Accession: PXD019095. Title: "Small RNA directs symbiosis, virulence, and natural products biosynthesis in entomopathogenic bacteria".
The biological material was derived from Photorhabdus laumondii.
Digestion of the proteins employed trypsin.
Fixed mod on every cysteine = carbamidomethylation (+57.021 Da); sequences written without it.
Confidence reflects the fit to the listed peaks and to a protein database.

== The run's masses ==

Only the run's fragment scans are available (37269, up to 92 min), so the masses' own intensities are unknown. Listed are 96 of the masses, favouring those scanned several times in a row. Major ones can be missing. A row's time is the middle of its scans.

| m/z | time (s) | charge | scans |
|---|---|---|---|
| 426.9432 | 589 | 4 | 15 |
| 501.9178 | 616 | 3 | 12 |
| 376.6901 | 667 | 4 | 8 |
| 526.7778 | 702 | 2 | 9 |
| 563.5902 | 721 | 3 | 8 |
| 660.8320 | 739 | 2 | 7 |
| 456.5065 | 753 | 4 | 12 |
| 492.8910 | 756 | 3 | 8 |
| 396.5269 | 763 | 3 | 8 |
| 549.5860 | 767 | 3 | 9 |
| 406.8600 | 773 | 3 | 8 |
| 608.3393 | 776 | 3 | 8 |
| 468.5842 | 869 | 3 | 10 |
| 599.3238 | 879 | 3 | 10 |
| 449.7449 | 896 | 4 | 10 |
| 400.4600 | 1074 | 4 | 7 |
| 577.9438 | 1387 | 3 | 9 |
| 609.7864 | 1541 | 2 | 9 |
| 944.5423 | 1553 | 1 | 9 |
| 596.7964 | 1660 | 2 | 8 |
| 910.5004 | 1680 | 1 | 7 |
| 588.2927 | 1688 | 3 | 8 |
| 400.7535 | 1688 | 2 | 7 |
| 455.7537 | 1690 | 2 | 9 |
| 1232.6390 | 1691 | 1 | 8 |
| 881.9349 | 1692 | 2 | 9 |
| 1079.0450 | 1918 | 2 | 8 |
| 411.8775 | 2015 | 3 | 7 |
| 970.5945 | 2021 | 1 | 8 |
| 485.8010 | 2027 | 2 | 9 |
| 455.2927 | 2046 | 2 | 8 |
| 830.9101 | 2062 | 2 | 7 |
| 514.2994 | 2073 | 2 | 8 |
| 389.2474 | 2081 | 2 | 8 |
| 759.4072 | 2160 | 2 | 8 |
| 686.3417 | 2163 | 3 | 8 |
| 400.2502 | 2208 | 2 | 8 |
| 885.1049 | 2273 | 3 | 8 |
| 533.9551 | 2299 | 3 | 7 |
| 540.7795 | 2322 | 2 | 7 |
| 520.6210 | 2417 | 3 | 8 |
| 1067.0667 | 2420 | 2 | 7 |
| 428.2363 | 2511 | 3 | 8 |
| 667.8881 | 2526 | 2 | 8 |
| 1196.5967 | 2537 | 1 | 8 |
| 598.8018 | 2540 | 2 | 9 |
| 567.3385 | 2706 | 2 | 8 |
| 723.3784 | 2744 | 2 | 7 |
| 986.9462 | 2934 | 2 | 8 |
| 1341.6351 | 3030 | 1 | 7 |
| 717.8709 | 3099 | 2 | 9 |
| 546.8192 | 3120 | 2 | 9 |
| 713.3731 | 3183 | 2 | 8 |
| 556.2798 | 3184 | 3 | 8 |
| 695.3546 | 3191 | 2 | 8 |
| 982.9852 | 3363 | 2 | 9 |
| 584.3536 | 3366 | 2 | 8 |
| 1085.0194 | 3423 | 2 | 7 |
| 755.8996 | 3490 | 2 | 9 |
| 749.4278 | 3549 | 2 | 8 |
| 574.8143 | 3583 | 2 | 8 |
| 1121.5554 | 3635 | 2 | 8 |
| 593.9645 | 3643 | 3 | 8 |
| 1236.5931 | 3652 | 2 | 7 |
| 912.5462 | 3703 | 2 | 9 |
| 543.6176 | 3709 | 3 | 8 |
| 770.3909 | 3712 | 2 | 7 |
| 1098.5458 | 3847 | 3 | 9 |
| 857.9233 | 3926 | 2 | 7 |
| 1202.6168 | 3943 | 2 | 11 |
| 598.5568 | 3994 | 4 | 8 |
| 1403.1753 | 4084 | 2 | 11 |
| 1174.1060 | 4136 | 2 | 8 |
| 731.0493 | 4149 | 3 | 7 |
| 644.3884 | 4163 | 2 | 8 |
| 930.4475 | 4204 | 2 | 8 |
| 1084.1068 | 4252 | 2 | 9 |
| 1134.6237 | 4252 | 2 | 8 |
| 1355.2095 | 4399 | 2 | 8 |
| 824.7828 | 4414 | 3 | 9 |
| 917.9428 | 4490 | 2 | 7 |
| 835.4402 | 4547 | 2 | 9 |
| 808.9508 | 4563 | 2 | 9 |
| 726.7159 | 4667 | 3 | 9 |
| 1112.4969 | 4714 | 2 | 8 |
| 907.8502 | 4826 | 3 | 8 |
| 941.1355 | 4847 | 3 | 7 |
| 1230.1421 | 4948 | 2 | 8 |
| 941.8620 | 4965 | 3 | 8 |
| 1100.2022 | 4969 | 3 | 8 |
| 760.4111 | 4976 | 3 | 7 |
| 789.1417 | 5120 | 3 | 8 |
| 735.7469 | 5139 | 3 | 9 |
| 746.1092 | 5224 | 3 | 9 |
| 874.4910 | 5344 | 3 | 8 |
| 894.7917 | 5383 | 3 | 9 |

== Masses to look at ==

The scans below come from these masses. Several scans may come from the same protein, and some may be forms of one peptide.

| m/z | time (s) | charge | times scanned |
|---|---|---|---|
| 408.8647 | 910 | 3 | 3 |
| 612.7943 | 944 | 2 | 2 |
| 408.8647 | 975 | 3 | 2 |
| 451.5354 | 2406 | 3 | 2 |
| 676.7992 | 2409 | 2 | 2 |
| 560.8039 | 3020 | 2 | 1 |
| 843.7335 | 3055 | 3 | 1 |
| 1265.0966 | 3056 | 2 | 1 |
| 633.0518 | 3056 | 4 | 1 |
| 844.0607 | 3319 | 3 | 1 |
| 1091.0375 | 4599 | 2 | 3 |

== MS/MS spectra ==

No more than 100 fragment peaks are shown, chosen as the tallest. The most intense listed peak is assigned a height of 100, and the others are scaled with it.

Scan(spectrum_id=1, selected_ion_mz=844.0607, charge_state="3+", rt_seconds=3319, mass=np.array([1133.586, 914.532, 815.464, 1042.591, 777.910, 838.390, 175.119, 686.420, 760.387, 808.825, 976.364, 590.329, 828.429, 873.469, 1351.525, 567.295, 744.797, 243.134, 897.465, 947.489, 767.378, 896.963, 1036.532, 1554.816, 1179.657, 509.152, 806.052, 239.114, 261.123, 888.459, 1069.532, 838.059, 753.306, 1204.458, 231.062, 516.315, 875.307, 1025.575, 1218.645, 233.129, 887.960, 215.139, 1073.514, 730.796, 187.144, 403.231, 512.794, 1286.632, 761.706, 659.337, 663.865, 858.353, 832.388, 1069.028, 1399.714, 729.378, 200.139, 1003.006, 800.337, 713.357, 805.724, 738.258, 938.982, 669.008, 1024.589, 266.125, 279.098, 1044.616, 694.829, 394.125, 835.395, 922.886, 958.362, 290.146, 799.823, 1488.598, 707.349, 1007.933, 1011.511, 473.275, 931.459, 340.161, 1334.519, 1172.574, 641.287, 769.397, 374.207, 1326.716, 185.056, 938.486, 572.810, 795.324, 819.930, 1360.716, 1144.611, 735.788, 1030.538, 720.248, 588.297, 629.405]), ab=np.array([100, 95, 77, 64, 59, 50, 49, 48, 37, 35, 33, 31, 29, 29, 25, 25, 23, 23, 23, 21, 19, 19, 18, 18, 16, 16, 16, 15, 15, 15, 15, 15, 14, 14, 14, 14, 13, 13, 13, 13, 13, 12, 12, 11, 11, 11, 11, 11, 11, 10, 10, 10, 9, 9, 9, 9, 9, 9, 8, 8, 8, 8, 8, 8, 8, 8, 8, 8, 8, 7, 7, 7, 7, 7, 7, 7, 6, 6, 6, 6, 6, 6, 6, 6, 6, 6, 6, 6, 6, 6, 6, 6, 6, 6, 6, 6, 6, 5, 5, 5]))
Identified fragments:
ion	m/z
y1 +R	175.119
y2 +D	290.146
y3 +I	403.231
y4 +I	516.315
y5 +L	629.405
y6 +G	686.420
y7 +E	815.464
y8 +V	914.532
y9 +Q	1042.591
y10 +H	1179.657
y10++	590.329
y11 +F	1326.716
y11++	663.865
y12++ +M	729.378
y13 +P	1554.816
y13++	777.910
y14++ +T	828.429
y15++ +H	896.963
y16++ +T	947.489
y17++ +Q	1011.511
y18++ +D	1069.028
y19+++ +Y	767.378
y20+++ +D	805.724
b2 +N[+0.9840]D	231.062
b3 +Y	394.125
b4 +D	509.152
b6 +QT	738.258
b8 +HT	976.364
b10 +PM	1204.458
b11 +F	1351.525
b12 +H	1488.598
b12++	744.797
b13++ +Q	808.825
b14++ +V	858.353
b15++ +E	922.886
b17++ +GL	1007.933
y9-H2O	1024.589
y9-H2O++	512.794
y13-NH3++	769.397
y15-H2O++	887.960
y16-H2O++	938.486
y16-NH3++	938.982
y17-NH3++	1003.006
b6-H2O	720.248
b8-H2O	958.362
b12-H2O++	735.788
b13-H2O++	799.823
parent-H2O+++	838.059
parent-NH3+++	838.390
TH internal	239.114
HQ internal	266.125
DY internal	279.098
THT internal	340.161
PMFHQ internal	641.287
b13-H2O++ isotope	800.337
y20+++ isotope	806.052
y15-H2O++ isotope	888.459
y15++ isotope	897.465
y18++ isotope	1069.532
Interpretation: N[+0.9840]DYDQTHTPMFHQVEGLIIDR (near certain, 98%)
Source protein: Phenylalanine--tRNA ligase alpha subunit (pheS, Q7N3Q0)

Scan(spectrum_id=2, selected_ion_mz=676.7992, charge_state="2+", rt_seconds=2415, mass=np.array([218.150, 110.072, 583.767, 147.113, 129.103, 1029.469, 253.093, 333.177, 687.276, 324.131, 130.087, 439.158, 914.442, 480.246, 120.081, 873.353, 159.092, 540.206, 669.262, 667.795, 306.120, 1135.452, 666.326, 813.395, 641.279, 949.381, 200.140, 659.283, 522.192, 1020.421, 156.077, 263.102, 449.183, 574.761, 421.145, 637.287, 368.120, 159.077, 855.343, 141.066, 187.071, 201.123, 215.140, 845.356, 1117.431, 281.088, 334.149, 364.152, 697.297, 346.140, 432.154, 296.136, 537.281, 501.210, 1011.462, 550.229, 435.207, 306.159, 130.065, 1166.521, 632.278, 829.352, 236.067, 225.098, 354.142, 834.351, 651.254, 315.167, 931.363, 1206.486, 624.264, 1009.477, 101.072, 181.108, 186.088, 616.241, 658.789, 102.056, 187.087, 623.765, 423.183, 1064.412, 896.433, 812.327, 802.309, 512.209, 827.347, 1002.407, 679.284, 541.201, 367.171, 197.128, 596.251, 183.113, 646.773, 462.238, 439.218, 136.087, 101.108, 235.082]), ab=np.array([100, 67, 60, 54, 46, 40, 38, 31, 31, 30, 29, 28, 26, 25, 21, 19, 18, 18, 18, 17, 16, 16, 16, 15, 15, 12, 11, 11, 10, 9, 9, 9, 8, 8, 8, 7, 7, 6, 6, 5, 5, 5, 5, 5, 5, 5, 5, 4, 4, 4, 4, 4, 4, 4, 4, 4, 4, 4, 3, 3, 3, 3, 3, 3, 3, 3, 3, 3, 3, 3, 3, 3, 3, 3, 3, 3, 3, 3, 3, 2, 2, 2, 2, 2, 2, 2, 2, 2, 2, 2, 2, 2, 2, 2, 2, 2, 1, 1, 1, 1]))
Identified fragments:
ion	m/z
y1 +K	147.113
y2 +A	218.150
y3 +D	333.177
y4 +F	480.246
y5 +W	666.326
y6 +F	813.395
y7 +T	914.442
y8 +D	1029.469
y9 +H	1166.521
y9++	583.767
y10++ +D	641.279
b2 +AD	187.071
b3 +H	324.131
b4 +D	439.158
b5 +T	540.206
b6 +F	687.276
b7 +W	873.353
b8 +F	1020.421
b9 +D	1135.452
b10 +A	1206.486
y1-H2O	129.103
y1-NH3	130.087
y2-H2O	200.140
y2-NH3	201.123
y3-H2O	315.167
y4-H2O	462.238
y7-H2O	896.433
y8-H2O	1011.462
y9-H2O++	574.761
y10-H2O++	632.278
b3-H2O	306.120
b4-H2O	421.145
b5-H2O	522.192
b6-H2O	669.262
b7-H2O	855.343
b8-H2O	1002.407
b9-H2O	1117.431
a2	159.077
a3	296.136
a5	512.209
a6	659.283
a7	845.356
parent-H2O++	667.795
DH-CO internal	225.098
DH internal	253.093
FD internal	263.102
FW-CO internal	306.159
FW internal	334.149
DTF-H2O internal	346.140
HDT internal	354.142
DTF internal	364.152
DHD internal	368.120
TFW internal	435.207
WFD internal	449.183
HDTF internal	501.210
DTFW internal	550.229
FWFD internal	596.251
imm K	101.108
imm H	110.072
imm F	120.081
imm W	159.092
b5 isotope	541.201
Interpretation: ADHDTFWFDAK (near certain, 99%)
Source protein: Phenylalanine--tRNA ligase alpha subunit (pheS, Q7N3Q0)

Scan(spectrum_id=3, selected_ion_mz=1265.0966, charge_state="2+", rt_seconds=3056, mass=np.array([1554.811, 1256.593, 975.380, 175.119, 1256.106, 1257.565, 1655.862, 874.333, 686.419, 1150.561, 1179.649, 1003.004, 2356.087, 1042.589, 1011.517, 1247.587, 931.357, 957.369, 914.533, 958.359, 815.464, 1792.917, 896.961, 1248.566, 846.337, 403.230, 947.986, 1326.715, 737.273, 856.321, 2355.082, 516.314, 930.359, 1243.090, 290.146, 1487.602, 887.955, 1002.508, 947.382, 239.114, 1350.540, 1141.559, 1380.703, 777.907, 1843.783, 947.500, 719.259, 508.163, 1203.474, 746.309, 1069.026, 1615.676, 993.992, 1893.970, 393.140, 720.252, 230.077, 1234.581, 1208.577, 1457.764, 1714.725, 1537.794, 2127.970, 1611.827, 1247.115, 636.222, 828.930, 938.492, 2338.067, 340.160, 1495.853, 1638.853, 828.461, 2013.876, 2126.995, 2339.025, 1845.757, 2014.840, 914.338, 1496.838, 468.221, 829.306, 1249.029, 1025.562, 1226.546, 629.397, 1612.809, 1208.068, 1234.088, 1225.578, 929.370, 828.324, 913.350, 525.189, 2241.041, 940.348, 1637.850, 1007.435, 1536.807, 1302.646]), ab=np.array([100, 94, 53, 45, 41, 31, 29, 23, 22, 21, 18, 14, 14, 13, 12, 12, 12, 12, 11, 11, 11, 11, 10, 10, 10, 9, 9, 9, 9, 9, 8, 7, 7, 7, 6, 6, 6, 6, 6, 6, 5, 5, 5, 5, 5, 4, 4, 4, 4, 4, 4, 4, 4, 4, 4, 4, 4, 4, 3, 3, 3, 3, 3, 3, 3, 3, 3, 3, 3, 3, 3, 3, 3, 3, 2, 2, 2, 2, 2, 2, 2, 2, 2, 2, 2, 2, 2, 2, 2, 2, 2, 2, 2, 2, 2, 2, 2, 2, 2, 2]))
Relative to scan 1, the neutral mass is about 0.98 Da lighter. Recurring here: that scan's y9, y10, y11, y13, y13++, y15++, y17++ and y18++. Moved by the same mass: that scan's b2 to 230.077, b3 to 393.140, b4 to 508.163, b6 to 737.273, b8 to 975.380.
Identified fragments:
ion	m/z
y1 +R	175.119
y2 +D	290.146
y3 +I	403.230
y4 +I	516.314
y5 +L	629.397
y6 +G	686.419
y7 +E	815.464
y8 +V	914.533
y9 +Q	1042.589
y10 +H	1179.649
y11 +F	1326.715
y12 +M	1457.764
y13 +P	1554.811
y13++	777.907
y14 +T	1655.862
y15 +H	1792.917
y15++	896.961
y16 +T	1893.970
y17++ +Q	1011.517
y18++ +D	1069.026
y19++ +Y	1150.561
y20++ +D	1208.068
b2 +ND	230.077
b3 +Y	393.140
b4 +D	508.163
b5 +Q	636.222
b6 +T	737.273
b7 +H	874.333
b8 +T	975.380
b10 +PM	1203.474
b11 +F	1350.540
b12 +H	1487.602
b13 +Q	1615.676
b14 +V	1714.725
b15 +E	1843.783
b17 +GL	2013.876
b17++	1007.435
b20 +IID	2355.082
y9-NH3	1025.562
y13-H2O	1536.807
y13-NH3	1537.794
y14-H2O	1637.850
y15-H2O++	887.955
y17-H2O++	1002.508
y17-NH3++	1003.004
y19-H2O++	1141.559
b6-H2O	719.259
b6-NH3	720.252
b7-H2O	856.321
b8-H2O	957.369
b8-NH3	958.359
a7	846.337
a8	947.382
parent-NH3++	1256.593
TH internal	239.114
THT internal	340.160
QTHT internal	468.221
y20++ isotope	1208.577
y14-H2O isotope	1638.853
b20 isotope	2356.087
Interpretation: NDYDQTHTPMFHQVEGLIIDR (near certain, 99%)
Source protein: Phenylalanine--tRNA ligase alpha subunit (pheS, Q7N3Q0)

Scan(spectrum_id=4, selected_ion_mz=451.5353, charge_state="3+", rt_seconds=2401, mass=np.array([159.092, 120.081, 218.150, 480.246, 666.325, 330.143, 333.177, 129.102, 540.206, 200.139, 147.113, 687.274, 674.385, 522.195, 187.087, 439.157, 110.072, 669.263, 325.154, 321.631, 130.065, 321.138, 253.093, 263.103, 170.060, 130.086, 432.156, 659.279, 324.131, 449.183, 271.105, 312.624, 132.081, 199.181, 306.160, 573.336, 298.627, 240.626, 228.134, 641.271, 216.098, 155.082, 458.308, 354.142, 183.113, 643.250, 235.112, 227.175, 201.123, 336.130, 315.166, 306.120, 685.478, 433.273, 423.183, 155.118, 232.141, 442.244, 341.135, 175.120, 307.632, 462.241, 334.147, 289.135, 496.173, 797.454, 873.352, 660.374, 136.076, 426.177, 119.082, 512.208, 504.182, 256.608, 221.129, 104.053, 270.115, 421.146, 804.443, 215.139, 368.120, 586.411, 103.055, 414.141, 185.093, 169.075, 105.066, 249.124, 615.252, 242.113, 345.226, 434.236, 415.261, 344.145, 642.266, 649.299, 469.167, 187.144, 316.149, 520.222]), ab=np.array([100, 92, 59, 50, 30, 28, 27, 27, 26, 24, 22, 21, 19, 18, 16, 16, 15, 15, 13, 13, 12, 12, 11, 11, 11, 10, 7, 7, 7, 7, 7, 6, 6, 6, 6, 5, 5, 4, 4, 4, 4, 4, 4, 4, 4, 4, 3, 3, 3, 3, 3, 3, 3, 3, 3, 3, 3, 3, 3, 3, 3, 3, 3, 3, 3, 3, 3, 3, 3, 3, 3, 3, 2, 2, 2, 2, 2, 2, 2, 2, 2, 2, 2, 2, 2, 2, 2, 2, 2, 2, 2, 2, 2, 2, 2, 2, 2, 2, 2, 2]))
The same neutral mass as scan 2, at another charge and at about the same time. Shared peaks include that scan's b5, b6, b7, y1, y2, y3, y4 and y5.
Identified fragments:
ion	m/z
y1 +K	147.113
y2 +A	218.150
y3 +D	333.177
y4 +F	480.246
y4++	240.626
y5 +W	666.325
b3 +ADH	324.131
b4 +D	439.157
b5 +T	540.206
b6 +F	687.274
b6++	344.145
b7 +W	873.352
y1-H2O	129.102
y1-NH3	130.086
y2-H2O	200.139
y2-NH3	201.123
y3-H2O	315.166
y3-NH3	316.149
y4-H2O	462.241
y5-NH3	649.299
y5-NH3++	325.154
b3-H2O	306.120
b4-H2O	421.146
b5-H2O	522.195
b6-H2O	669.263
a5	512.208
a6	659.279
TF-CO internal	221.129
FD-CO internal	235.112
TF internal	249.124
DH internal	253.093
FD internal	263.103
HDT-H2O internal	336.130
HDT internal	354.142
DHD internal	368.120
WFD internal	449.183
DHDT internal	469.167
WFDA internal	520.222
imm H	110.072
imm F	120.081
imm W	159.092
Interpretation: ADHDTFWFDAK (near certain, 99%)
Source protein: Phenylalanine--tRNA ligase alpha subunit (pheS, Q7N3Q0)

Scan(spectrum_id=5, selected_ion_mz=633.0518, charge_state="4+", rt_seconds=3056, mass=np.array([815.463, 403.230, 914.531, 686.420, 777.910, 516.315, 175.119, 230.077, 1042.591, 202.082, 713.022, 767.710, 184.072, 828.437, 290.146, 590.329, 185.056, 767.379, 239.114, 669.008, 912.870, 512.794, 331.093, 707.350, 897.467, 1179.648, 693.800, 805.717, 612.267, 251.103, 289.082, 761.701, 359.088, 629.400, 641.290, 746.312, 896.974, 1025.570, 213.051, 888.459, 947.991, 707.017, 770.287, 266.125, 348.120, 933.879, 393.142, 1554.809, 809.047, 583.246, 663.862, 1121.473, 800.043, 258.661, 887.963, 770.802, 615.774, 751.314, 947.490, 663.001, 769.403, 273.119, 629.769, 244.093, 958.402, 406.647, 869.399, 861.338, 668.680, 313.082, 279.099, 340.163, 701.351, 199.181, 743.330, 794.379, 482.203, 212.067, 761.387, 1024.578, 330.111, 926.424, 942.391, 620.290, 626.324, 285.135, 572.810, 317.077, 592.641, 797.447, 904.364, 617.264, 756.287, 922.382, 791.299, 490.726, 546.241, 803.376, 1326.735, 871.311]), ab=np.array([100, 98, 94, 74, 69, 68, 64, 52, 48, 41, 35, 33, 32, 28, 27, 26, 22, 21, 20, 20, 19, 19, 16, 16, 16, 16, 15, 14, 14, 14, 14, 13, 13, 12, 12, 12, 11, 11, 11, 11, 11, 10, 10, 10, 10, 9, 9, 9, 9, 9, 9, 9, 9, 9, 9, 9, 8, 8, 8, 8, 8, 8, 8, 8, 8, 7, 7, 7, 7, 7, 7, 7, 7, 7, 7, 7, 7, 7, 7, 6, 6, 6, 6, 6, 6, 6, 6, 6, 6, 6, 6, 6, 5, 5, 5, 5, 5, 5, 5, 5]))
Same neutral mass as scan 3, in a different charge state and at about the same time. Shared peaks include scan 3's y5, y6, y7, y8, y9, y10, y13 and y13++.
Identified fragments:
ion	m/z
y1 +R	175.119
y2 +D	290.146
y3 +I	403.230
y4 +I	516.315
y4++	258.661
y5 +L	629.400
y6 +G	686.420
y7 +E	815.463
y8 +V	914.531
y9 +Q	1042.591
y10 +H	1179.648
y10++	590.329
y11++ +F	663.862
y13 +PM	1554.809
y13++	777.910
y14++ +T	828.437
y16++ +TH	947.490
y18+++ +DQ	713.022
y19+++ +Y	767.379
y20+++ +D	805.717
b2 +ND	230.077
b3 +Y	393.142
b15++	922.382
y2-NH3	273.119
y7-H2O	797.447
y9-H2O	1024.578
y9-NH3	1025.570
y9-H2O++	512.794
y13-NH3++	769.403
y15-H2O++	887.963
b2-H2O	212.067
b2-NH3	213.051
b16-NH3++	942.391
a2	202.082
TH internal	239.114
DQ internal	244.093
DY-CO internal	251.103
HQ internal	266.125
DY internal	279.099
FH internal	285.135
THT internal	340.163
DQTH internal	482.203
PMFHQ internal	641.290
y19+++ isotope	767.710
y15-H2O++ isotope	888.459
y16++ isotope	947.991
Interpretation: NDYDQTHTPMFHQVEGLIIDR (near certain, 99%)
Source protein: Phenylalanine--tRNA ligase alpha subunit (pheS, Q7N3Q0)

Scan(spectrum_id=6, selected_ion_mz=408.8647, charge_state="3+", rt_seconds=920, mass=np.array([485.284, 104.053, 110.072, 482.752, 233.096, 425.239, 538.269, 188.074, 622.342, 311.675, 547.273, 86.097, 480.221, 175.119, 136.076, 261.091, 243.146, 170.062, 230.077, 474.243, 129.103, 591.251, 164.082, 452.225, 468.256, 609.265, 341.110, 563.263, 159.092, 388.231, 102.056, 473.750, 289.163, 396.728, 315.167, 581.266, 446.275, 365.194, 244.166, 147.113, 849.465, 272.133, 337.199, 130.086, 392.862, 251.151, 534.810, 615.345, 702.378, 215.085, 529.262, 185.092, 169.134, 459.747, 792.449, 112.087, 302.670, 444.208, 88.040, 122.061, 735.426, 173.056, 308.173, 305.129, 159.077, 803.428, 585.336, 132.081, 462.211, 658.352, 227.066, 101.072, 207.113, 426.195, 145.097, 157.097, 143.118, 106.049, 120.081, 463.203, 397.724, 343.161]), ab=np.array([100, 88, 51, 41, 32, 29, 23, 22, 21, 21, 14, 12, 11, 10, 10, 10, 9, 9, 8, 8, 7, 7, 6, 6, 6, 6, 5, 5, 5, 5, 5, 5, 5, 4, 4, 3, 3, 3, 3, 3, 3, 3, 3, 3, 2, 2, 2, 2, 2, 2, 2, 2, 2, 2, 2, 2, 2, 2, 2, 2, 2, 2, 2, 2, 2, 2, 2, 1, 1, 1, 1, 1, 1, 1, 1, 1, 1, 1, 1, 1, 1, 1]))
Identified fragments: none made
Interpretation: unknown

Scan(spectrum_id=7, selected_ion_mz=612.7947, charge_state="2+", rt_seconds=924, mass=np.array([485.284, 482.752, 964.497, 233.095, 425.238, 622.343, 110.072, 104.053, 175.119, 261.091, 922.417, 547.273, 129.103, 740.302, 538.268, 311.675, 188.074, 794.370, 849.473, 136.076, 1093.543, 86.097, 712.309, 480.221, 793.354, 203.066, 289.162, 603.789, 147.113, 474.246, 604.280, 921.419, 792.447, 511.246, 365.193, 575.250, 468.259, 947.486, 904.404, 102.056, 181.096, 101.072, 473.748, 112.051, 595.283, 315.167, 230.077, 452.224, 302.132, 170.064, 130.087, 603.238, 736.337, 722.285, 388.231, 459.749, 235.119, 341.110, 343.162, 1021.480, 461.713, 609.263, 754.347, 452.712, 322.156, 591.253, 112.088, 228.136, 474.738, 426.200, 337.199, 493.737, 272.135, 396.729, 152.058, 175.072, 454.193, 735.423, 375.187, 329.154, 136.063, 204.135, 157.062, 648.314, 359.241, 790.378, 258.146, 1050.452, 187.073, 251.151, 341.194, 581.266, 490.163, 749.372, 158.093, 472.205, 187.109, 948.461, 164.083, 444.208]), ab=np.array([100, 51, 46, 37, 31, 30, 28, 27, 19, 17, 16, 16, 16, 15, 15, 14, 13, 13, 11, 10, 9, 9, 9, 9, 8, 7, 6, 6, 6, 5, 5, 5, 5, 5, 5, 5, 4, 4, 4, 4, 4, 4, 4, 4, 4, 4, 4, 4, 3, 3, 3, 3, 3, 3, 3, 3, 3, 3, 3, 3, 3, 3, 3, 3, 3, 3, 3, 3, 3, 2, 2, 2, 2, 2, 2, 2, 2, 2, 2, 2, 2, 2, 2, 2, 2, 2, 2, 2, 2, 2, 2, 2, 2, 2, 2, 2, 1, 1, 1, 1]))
Identified fragments:
ion	m/z
y1 +R	175.119
y2 +N	289.162
y3 +V	388.231
y4 +P	485.284
y5 +H	622.343
y5++	311.675
y6 +L	735.423
y7 +G	792.447
y7++	396.729
y8 +G	849.473
y8++	425.238
y9 +N[+0.9840]	964.497
y9++	482.752
y10 +E	1093.543
y10++	547.273
b2 +ME	261.091
b5 +N[+0.9840]GG	490.163
b6 +L	603.238
b7 +H	740.302
y1-NH3	158.093
y2-NH3	272.135
y4-NH3	468.259
y10-H2O++	538.268
a2	233.095
a6	575.250
a7	712.309
parent-H2O++	603.789
parent-NH3++	604.280
GGL internal	228.136
N[+0.9840]GG internal	230.077
HP internal	235.119
LH internal	251.151
N[+0.9840]GGL internal	343.162
GGLH internal	365.193
imm L/I	86.097
imm E	102.056
imm M	104.053
imm H	110.072
imm R-NH3	112.088
Interpretation: MEN[+0.9840]GGLHPVNR (near certain, 99%)
Source protein: Phenylalanine--tRNA ligase alpha subunit (pheS, Q7N3Q0)

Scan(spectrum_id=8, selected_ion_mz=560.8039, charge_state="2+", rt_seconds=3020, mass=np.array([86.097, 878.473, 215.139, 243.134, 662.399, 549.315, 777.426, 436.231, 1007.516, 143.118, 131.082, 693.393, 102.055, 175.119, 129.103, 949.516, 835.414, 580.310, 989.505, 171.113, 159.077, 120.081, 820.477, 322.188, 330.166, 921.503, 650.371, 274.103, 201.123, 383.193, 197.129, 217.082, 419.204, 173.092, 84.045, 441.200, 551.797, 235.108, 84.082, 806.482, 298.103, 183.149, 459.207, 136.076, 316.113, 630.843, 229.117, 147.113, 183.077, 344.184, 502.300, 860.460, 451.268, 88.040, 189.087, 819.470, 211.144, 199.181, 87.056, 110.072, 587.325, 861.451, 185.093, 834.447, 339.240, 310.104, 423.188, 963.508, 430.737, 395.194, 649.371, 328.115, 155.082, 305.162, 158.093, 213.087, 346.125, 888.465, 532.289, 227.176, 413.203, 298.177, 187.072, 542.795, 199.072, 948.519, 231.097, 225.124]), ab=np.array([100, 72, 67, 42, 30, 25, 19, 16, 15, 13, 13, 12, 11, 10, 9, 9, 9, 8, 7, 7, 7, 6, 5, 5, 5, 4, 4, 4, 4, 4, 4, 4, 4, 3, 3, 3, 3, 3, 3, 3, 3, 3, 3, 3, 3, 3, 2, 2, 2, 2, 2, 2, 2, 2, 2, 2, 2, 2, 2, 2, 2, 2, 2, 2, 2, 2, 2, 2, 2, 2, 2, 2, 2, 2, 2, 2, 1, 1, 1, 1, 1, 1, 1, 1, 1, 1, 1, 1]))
Identified fragments:
ion	m/z
y1 +R	175.119
y2 +F	322.188
y3 +N	436.231
y4 +L	549.315
y5 +L	662.399
y6 +D	777.426
y7 +T	878.473
y8 +E	1007.516
b2 +LE	243.134
b3 +T	344.184
b4 +D	459.207
y1-NH3	158.093
y2-NH3	305.162
y3-NH3	419.204
y4-NH3	532.289
y7-H2O	860.460
y7-NH3	861.451
y7-H2O++	430.737
y8-H2O	989.505
b2-H2O	225.124
b4-H2O	441.200
a2	215.139
parent-H2O++	551.797
TD-CO internal	189.087
TD-H2O internal	199.072
LL-CO internal	199.181
DL-CO internal	201.123
ET-H2O internal	213.087
TD internal	217.082
LL internal	227.176
DL internal	229.117
ET internal	231.097
ETD-H2O internal	328.115
TDL internal	330.166
ETD internal	346.125
imm E-H2O	84.045
imm L/I	86.097
imm N	87.056
imm D	88.040
imm E	102.055
imm F	120.081
Interpretation: LETDLLNFR (near certain, 99%)
Source protein: Phenylalanine--tRNA ligase alpha subunit (pheS, Q7N3Q0)
Probable second peptide in the scan: EADIIEYLR/2 at m/z 561.30, with b3 316.113, y3 451.268, y4 580.310, y5 693.393, y6 806.482, y7 921.503

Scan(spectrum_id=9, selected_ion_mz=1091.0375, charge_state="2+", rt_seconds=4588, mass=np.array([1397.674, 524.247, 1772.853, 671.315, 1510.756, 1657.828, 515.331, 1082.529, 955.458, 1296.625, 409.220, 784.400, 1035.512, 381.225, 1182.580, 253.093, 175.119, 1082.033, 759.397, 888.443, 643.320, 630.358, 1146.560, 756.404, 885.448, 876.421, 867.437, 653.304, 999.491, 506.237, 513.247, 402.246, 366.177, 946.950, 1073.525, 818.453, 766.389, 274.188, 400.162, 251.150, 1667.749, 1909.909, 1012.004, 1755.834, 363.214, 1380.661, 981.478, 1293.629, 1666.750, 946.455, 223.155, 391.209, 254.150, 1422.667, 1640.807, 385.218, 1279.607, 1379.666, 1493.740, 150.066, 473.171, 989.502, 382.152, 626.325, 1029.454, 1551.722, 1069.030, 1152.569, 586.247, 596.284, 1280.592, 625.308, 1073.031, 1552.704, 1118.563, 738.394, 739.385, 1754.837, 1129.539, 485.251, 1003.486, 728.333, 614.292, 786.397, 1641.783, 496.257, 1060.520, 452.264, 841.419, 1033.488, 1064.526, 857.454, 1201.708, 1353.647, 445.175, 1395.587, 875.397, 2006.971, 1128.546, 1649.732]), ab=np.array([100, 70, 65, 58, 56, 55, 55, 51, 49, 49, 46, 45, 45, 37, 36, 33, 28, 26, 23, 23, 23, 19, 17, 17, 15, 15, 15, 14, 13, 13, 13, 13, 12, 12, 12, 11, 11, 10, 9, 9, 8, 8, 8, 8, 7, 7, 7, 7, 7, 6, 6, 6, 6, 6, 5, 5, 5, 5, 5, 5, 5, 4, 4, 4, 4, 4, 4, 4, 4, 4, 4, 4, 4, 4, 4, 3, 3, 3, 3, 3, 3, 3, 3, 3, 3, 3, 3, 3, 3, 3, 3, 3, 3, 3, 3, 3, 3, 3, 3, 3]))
Identified fragments:
ion	m/z
y1 +R	175.119
y2 +V	274.188
y3 +Q	402.246
y4 +L	515.331
y5 +D	630.358
y6 +E	759.397
y7 +E	888.443
y8 +F	1035.512
y9 +F	1182.580
y10 +N	1296.625
y11 +T	1397.674
y12 +L	1510.756
y13 +F	1657.828
y14 +D	1772.853
y15 +H	1909.909
y15++	955.458
y16++ +L	1012.004
b4	409.220
b5 +D	524.247
b6 +F	671.315
b7 +L	784.400
b8 +T	885.448
b9 +N	999.491
b10 +F	1146.560
b11 +F	1293.629
b12 +E	1422.667
b13 +E	1551.722
b14 +D	1666.750
y3-NH3	385.218
y10-NH3	1279.607
y11-H2O	1379.666
y12-NH3	1493.740
y13-NH3	1640.807
y14-H2O	1754.837
y14-NH3	1755.834
y15-H2O++	946.455
y15-NH3++	946.950
y16-NH3++	1003.486
b3-H2O	254.150
b4-H2O	391.209
b5-H2O	506.237
b6-H2O	653.304
b7-H2O	766.389
b8-H2O	867.437
b9-H2O	981.478
b10-H2O	1128.546
b10-NH3	1129.539
a4	381.225
a5	496.257
a6	643.320
a7	756.404
a8	857.454
a10	1118.563
parent-H2O++	1082.033
parent-NH3++	1082.529
LH-CO internal	223.155
LH internal	251.150
HD internal	253.093
LHD internal	366.177
HDF internal	400.162
LHDF internal	513.247
y10-NH3 isotope	1280.592
y11-H2O isotope	1380.661
b13 isotope	1552.704
b14 isotope	1667.749
Interpretation: GTLHDFLTNFFEEDLQVR (near certain, 99%)
Source protein: Phenylalanine--tRNA ligase alpha subunit (pheS, Q7N3Q0)

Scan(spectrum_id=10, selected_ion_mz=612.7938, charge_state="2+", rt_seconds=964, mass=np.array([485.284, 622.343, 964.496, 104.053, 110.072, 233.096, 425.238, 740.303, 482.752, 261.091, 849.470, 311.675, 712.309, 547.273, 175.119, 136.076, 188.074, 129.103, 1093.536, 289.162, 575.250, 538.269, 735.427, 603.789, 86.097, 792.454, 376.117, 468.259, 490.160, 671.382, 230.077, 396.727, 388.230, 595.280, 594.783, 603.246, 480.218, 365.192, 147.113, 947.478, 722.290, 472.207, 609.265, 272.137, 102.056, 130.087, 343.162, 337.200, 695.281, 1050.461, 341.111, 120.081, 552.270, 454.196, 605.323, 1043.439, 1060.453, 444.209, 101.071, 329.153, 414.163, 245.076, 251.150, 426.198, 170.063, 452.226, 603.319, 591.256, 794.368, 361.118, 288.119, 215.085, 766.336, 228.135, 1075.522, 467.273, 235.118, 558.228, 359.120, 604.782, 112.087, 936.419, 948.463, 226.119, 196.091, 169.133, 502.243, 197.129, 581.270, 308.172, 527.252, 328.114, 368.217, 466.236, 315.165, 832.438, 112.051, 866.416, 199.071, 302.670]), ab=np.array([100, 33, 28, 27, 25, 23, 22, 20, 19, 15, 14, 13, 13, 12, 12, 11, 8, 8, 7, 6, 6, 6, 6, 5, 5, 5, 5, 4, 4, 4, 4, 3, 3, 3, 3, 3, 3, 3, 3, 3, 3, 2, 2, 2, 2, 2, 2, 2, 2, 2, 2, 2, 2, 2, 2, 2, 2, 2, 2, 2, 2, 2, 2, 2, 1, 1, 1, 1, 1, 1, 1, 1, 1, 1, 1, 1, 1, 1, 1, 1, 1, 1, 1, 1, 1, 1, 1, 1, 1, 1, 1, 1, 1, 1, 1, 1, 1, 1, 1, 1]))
Same precursor as scan 7. Recurring here: scan 7's y7, y7++, y8, y8++, y9, y9++, y10 and y10++.
Identified fragments:
ion	m/z
y1 +R	175.119
y2 +N	289.162
y3 +V	388.230
y4 +P	485.284
y5 +H	622.343
y5++	311.675
y6 +L	735.427
y6++	368.217
y7 +G	792.454
y7++	396.727
y8 +G	849.470
y8++	425.238
y9 +N[+0.9840]	964.496
y9++	482.752
y10 +E	1093.536
y10++	547.273
b2 +ME	261.091
b3 +N[+0.9840]	376.117
b5 +GG	490.160
b6 +L	603.246
b7 +H	740.303
b9 +PV	936.419
b10 +N	1050.461
y2-NH3	272.137
y4-H2O	467.273
y4-NH3	468.259
y8-NH3	832.438
y9-NH3	947.478
y10-H2O	1075.522
y10-H2O++	538.269
b7-H2O	722.290
a2	233.096
a6	575.250
a7	712.309
parent-H2O++	603.789
PV-CO internal	169.133
PV internal	197.129
GGL internal	228.135
N[+0.9840]GG internal	230.077
HP internal	235.118
EN[+0.9840] internal	245.076
LH internal	251.150
GLH internal	308.172
N[+0.9840]GGL internal	343.162
EN[+0.9840]GG internal	359.120
GGLH internal	365.192
imm L/I	86.097
imm E	102.056
imm M	104.053
imm H	110.072
imm R-NH3	112.087
Interpretation: MEN[+0.9840]GGLHPVNR (near certain, 99%)
Source protein: Phenylalanine--tRNA ligase alpha subunit (pheS, Q7N3Q0)

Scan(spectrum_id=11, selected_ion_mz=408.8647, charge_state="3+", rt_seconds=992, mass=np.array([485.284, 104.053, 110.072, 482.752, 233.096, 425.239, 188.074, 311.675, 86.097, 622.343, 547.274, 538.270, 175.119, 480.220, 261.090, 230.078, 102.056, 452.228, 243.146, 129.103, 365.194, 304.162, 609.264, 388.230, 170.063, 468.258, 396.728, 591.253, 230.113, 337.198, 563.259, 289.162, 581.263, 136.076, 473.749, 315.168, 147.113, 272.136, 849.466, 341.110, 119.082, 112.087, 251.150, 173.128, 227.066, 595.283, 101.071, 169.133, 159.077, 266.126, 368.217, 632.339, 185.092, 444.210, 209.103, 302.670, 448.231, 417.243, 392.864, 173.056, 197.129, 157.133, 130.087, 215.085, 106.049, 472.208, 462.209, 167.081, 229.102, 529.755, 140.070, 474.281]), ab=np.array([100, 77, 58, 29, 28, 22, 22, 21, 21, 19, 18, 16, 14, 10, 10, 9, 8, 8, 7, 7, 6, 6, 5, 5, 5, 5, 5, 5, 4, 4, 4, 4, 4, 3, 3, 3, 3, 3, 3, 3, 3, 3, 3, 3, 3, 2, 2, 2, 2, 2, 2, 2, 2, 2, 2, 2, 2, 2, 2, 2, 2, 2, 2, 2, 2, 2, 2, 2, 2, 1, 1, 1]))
Identified fragments:
ion	m/z
y1 +R	175.119
y2 +N	289.162
y3 +V	388.230
y4 +P	485.284
y4++	243.146
y5 +H	622.343
y5++	311.675
y6++ +L	368.217
y7++ +G	396.728
y8 +G	849.466
y8++	425.239
y9++ +N[+0.9840]	482.752
y10++ +E	547.274
b2 +ME	261.090
y2-NH3	272.136
y4-NH3	468.258
y10-H2O++	538.270
a2	233.096
PV-CO internal	169.133
N[+0.9840]G internal	173.056
PV internal	197.129
N[+0.9840]GG internal	230.078
LH internal	251.150
GGLH internal	365.194
HPVN internal	448.231
imm L/I	86.097
imm E	102.056
imm M	104.053
imm H	110.072
imm R-NH3	112.087
Interpretation: MEN[+0.9840]GGLHPVNR (long shot, 30%) / something unlisted (likely, 70%)
Source protein: Phenylalanine--tRNA ligase alpha subunit (pheS, Q7N3Q0), if the peptide is right

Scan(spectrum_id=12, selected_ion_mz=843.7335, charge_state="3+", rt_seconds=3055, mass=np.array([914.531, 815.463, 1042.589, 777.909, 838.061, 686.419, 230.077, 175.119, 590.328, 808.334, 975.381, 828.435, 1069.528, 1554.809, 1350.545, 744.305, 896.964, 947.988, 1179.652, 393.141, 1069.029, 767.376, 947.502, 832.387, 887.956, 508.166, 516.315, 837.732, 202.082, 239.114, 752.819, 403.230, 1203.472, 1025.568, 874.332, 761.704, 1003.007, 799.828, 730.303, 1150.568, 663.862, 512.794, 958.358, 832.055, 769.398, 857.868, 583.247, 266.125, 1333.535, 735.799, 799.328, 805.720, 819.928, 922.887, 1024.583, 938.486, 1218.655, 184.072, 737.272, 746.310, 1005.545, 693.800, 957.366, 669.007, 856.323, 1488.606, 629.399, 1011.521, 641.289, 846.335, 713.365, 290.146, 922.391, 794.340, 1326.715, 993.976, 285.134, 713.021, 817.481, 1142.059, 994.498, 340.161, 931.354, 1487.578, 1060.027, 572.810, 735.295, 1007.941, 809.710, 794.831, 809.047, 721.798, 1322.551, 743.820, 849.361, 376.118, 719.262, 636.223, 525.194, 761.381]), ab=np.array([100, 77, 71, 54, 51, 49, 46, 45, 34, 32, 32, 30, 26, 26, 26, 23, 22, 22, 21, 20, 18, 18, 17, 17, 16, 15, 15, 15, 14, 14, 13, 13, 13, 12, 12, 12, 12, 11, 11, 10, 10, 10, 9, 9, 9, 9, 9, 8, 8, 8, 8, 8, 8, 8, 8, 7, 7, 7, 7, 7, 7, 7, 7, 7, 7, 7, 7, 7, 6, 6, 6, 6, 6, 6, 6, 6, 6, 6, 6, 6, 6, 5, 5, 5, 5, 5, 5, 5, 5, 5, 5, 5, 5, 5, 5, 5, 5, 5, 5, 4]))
The same neutral mass as scan 3, at another charge and at about the same time. Recurring here: that scan's y10, y11, y13, y13++, y15++, y17++, y18++ and y19++.
Identified fragments:
ion	m/z
y1 +R	175.119
y2 +D	290.146
y3 +I	403.230
y4 +I	516.315
y5 +L	629.399
y6 +G	686.419
y7 +E	815.463
y8 +V	914.531
y9 +Q	1042.589
y10 +H	1179.652
y10++	590.328
y11 +F	1326.715
y11++	663.862
y13 +PM	1554.809
y13++	777.909
y14++ +T	828.435
y15++ +H	896.964
y17++ +QT	1011.521
y18++ +D	1069.029
y18+++	713.021
y19++ +Y	1150.568
y19+++	767.376
y20+++ +D	805.720
b2 +ND	230.077
b3 +Y	393.141
b4 +D	508.166
b5 +Q	636.223
b6 +T	737.272
b7 +H	874.332
b8 +T	975.381
b10 +PM	1203.472
b11 +F	1350.545
b12++ +H	744.305
b13++ +Q	808.334
b14++ +V	857.868
b15++ +E	922.391
y9-H2O	1024.583
y9-NH3	1025.568
y9-H2O++	512.794
y13-NH3++	769.398
y14-NH3++	819.928
y15-H2O++	887.956
y16-H2O++	938.486
y17-NH3++	1003.007
y18-H2O++	1060.027
b3-NH3	376.118
b6-H2O	719.262
b7-H2O	856.323
b8-H2O	957.366
b8-NH3	958.358
b12-H2O++	735.295
b13-H2O++	799.328
b13-NH3++	799.828
b14-NH3++	849.361
a2	202.082
a7	846.335
a11	1322.551
parent-H2O+++	837.732
parent-NH3+++	838.061
TH internal	239.114
HQ internal	266.125
FH internal	285.134
THT internal	340.161
PMFHQ internal	641.289
y18+++ isotope	713.365
b12-H2O++ isotope	735.799
b15++ isotope	922.887
y18++ isotope	1069.528
Interpretation: NDYDQTHTPMFHQVEGLIIDR (near certain, 99%)
Source protein: Phenylalanine--tRNA ligase alpha subunit (pheS, Q7N3Q0)

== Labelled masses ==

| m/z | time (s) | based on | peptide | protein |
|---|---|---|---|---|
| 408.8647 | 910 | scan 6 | unassigned | - |
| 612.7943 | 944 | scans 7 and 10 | MEN[+0.9840]GGLHPVNR | pheS |
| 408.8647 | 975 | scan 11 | MEN[+0.9840]GGLHPVNR (only a guess) | pheS, if the peptide is right |
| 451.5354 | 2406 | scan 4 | ADHDTFWFDAK | pheS |
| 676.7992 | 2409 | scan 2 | ADHDTFWFDAK | pheS |
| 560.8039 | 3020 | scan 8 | LETDLLNFR | pheS |
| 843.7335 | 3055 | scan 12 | NDYDQTHTPMFHQVEGLIIDR | pheS |
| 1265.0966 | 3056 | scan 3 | NDYDQTHTPMFHQVEGLIIDR | pheS |
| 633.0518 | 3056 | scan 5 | NDYDQTHTPMFHQVEGLIIDR | pheS |
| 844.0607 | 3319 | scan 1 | N[+0.9840]DYDQTHTPMFHQVEGLIIDR | pheS |
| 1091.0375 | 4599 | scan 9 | GTLHDFLTNFFEEDLQVR | pheS |

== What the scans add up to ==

- Scans 1, 2, 3, 4, 5, 7, 8, 9, 10 and 12: 5 peptides of Phenylalanine--tRNA ligase alpha subunit (pheS, Q7N3Q0). These scans cover residues 78-86, 101-111, 153-163, 196-216 and 225-242 of its 327 residues. Scan 11 may belong here too.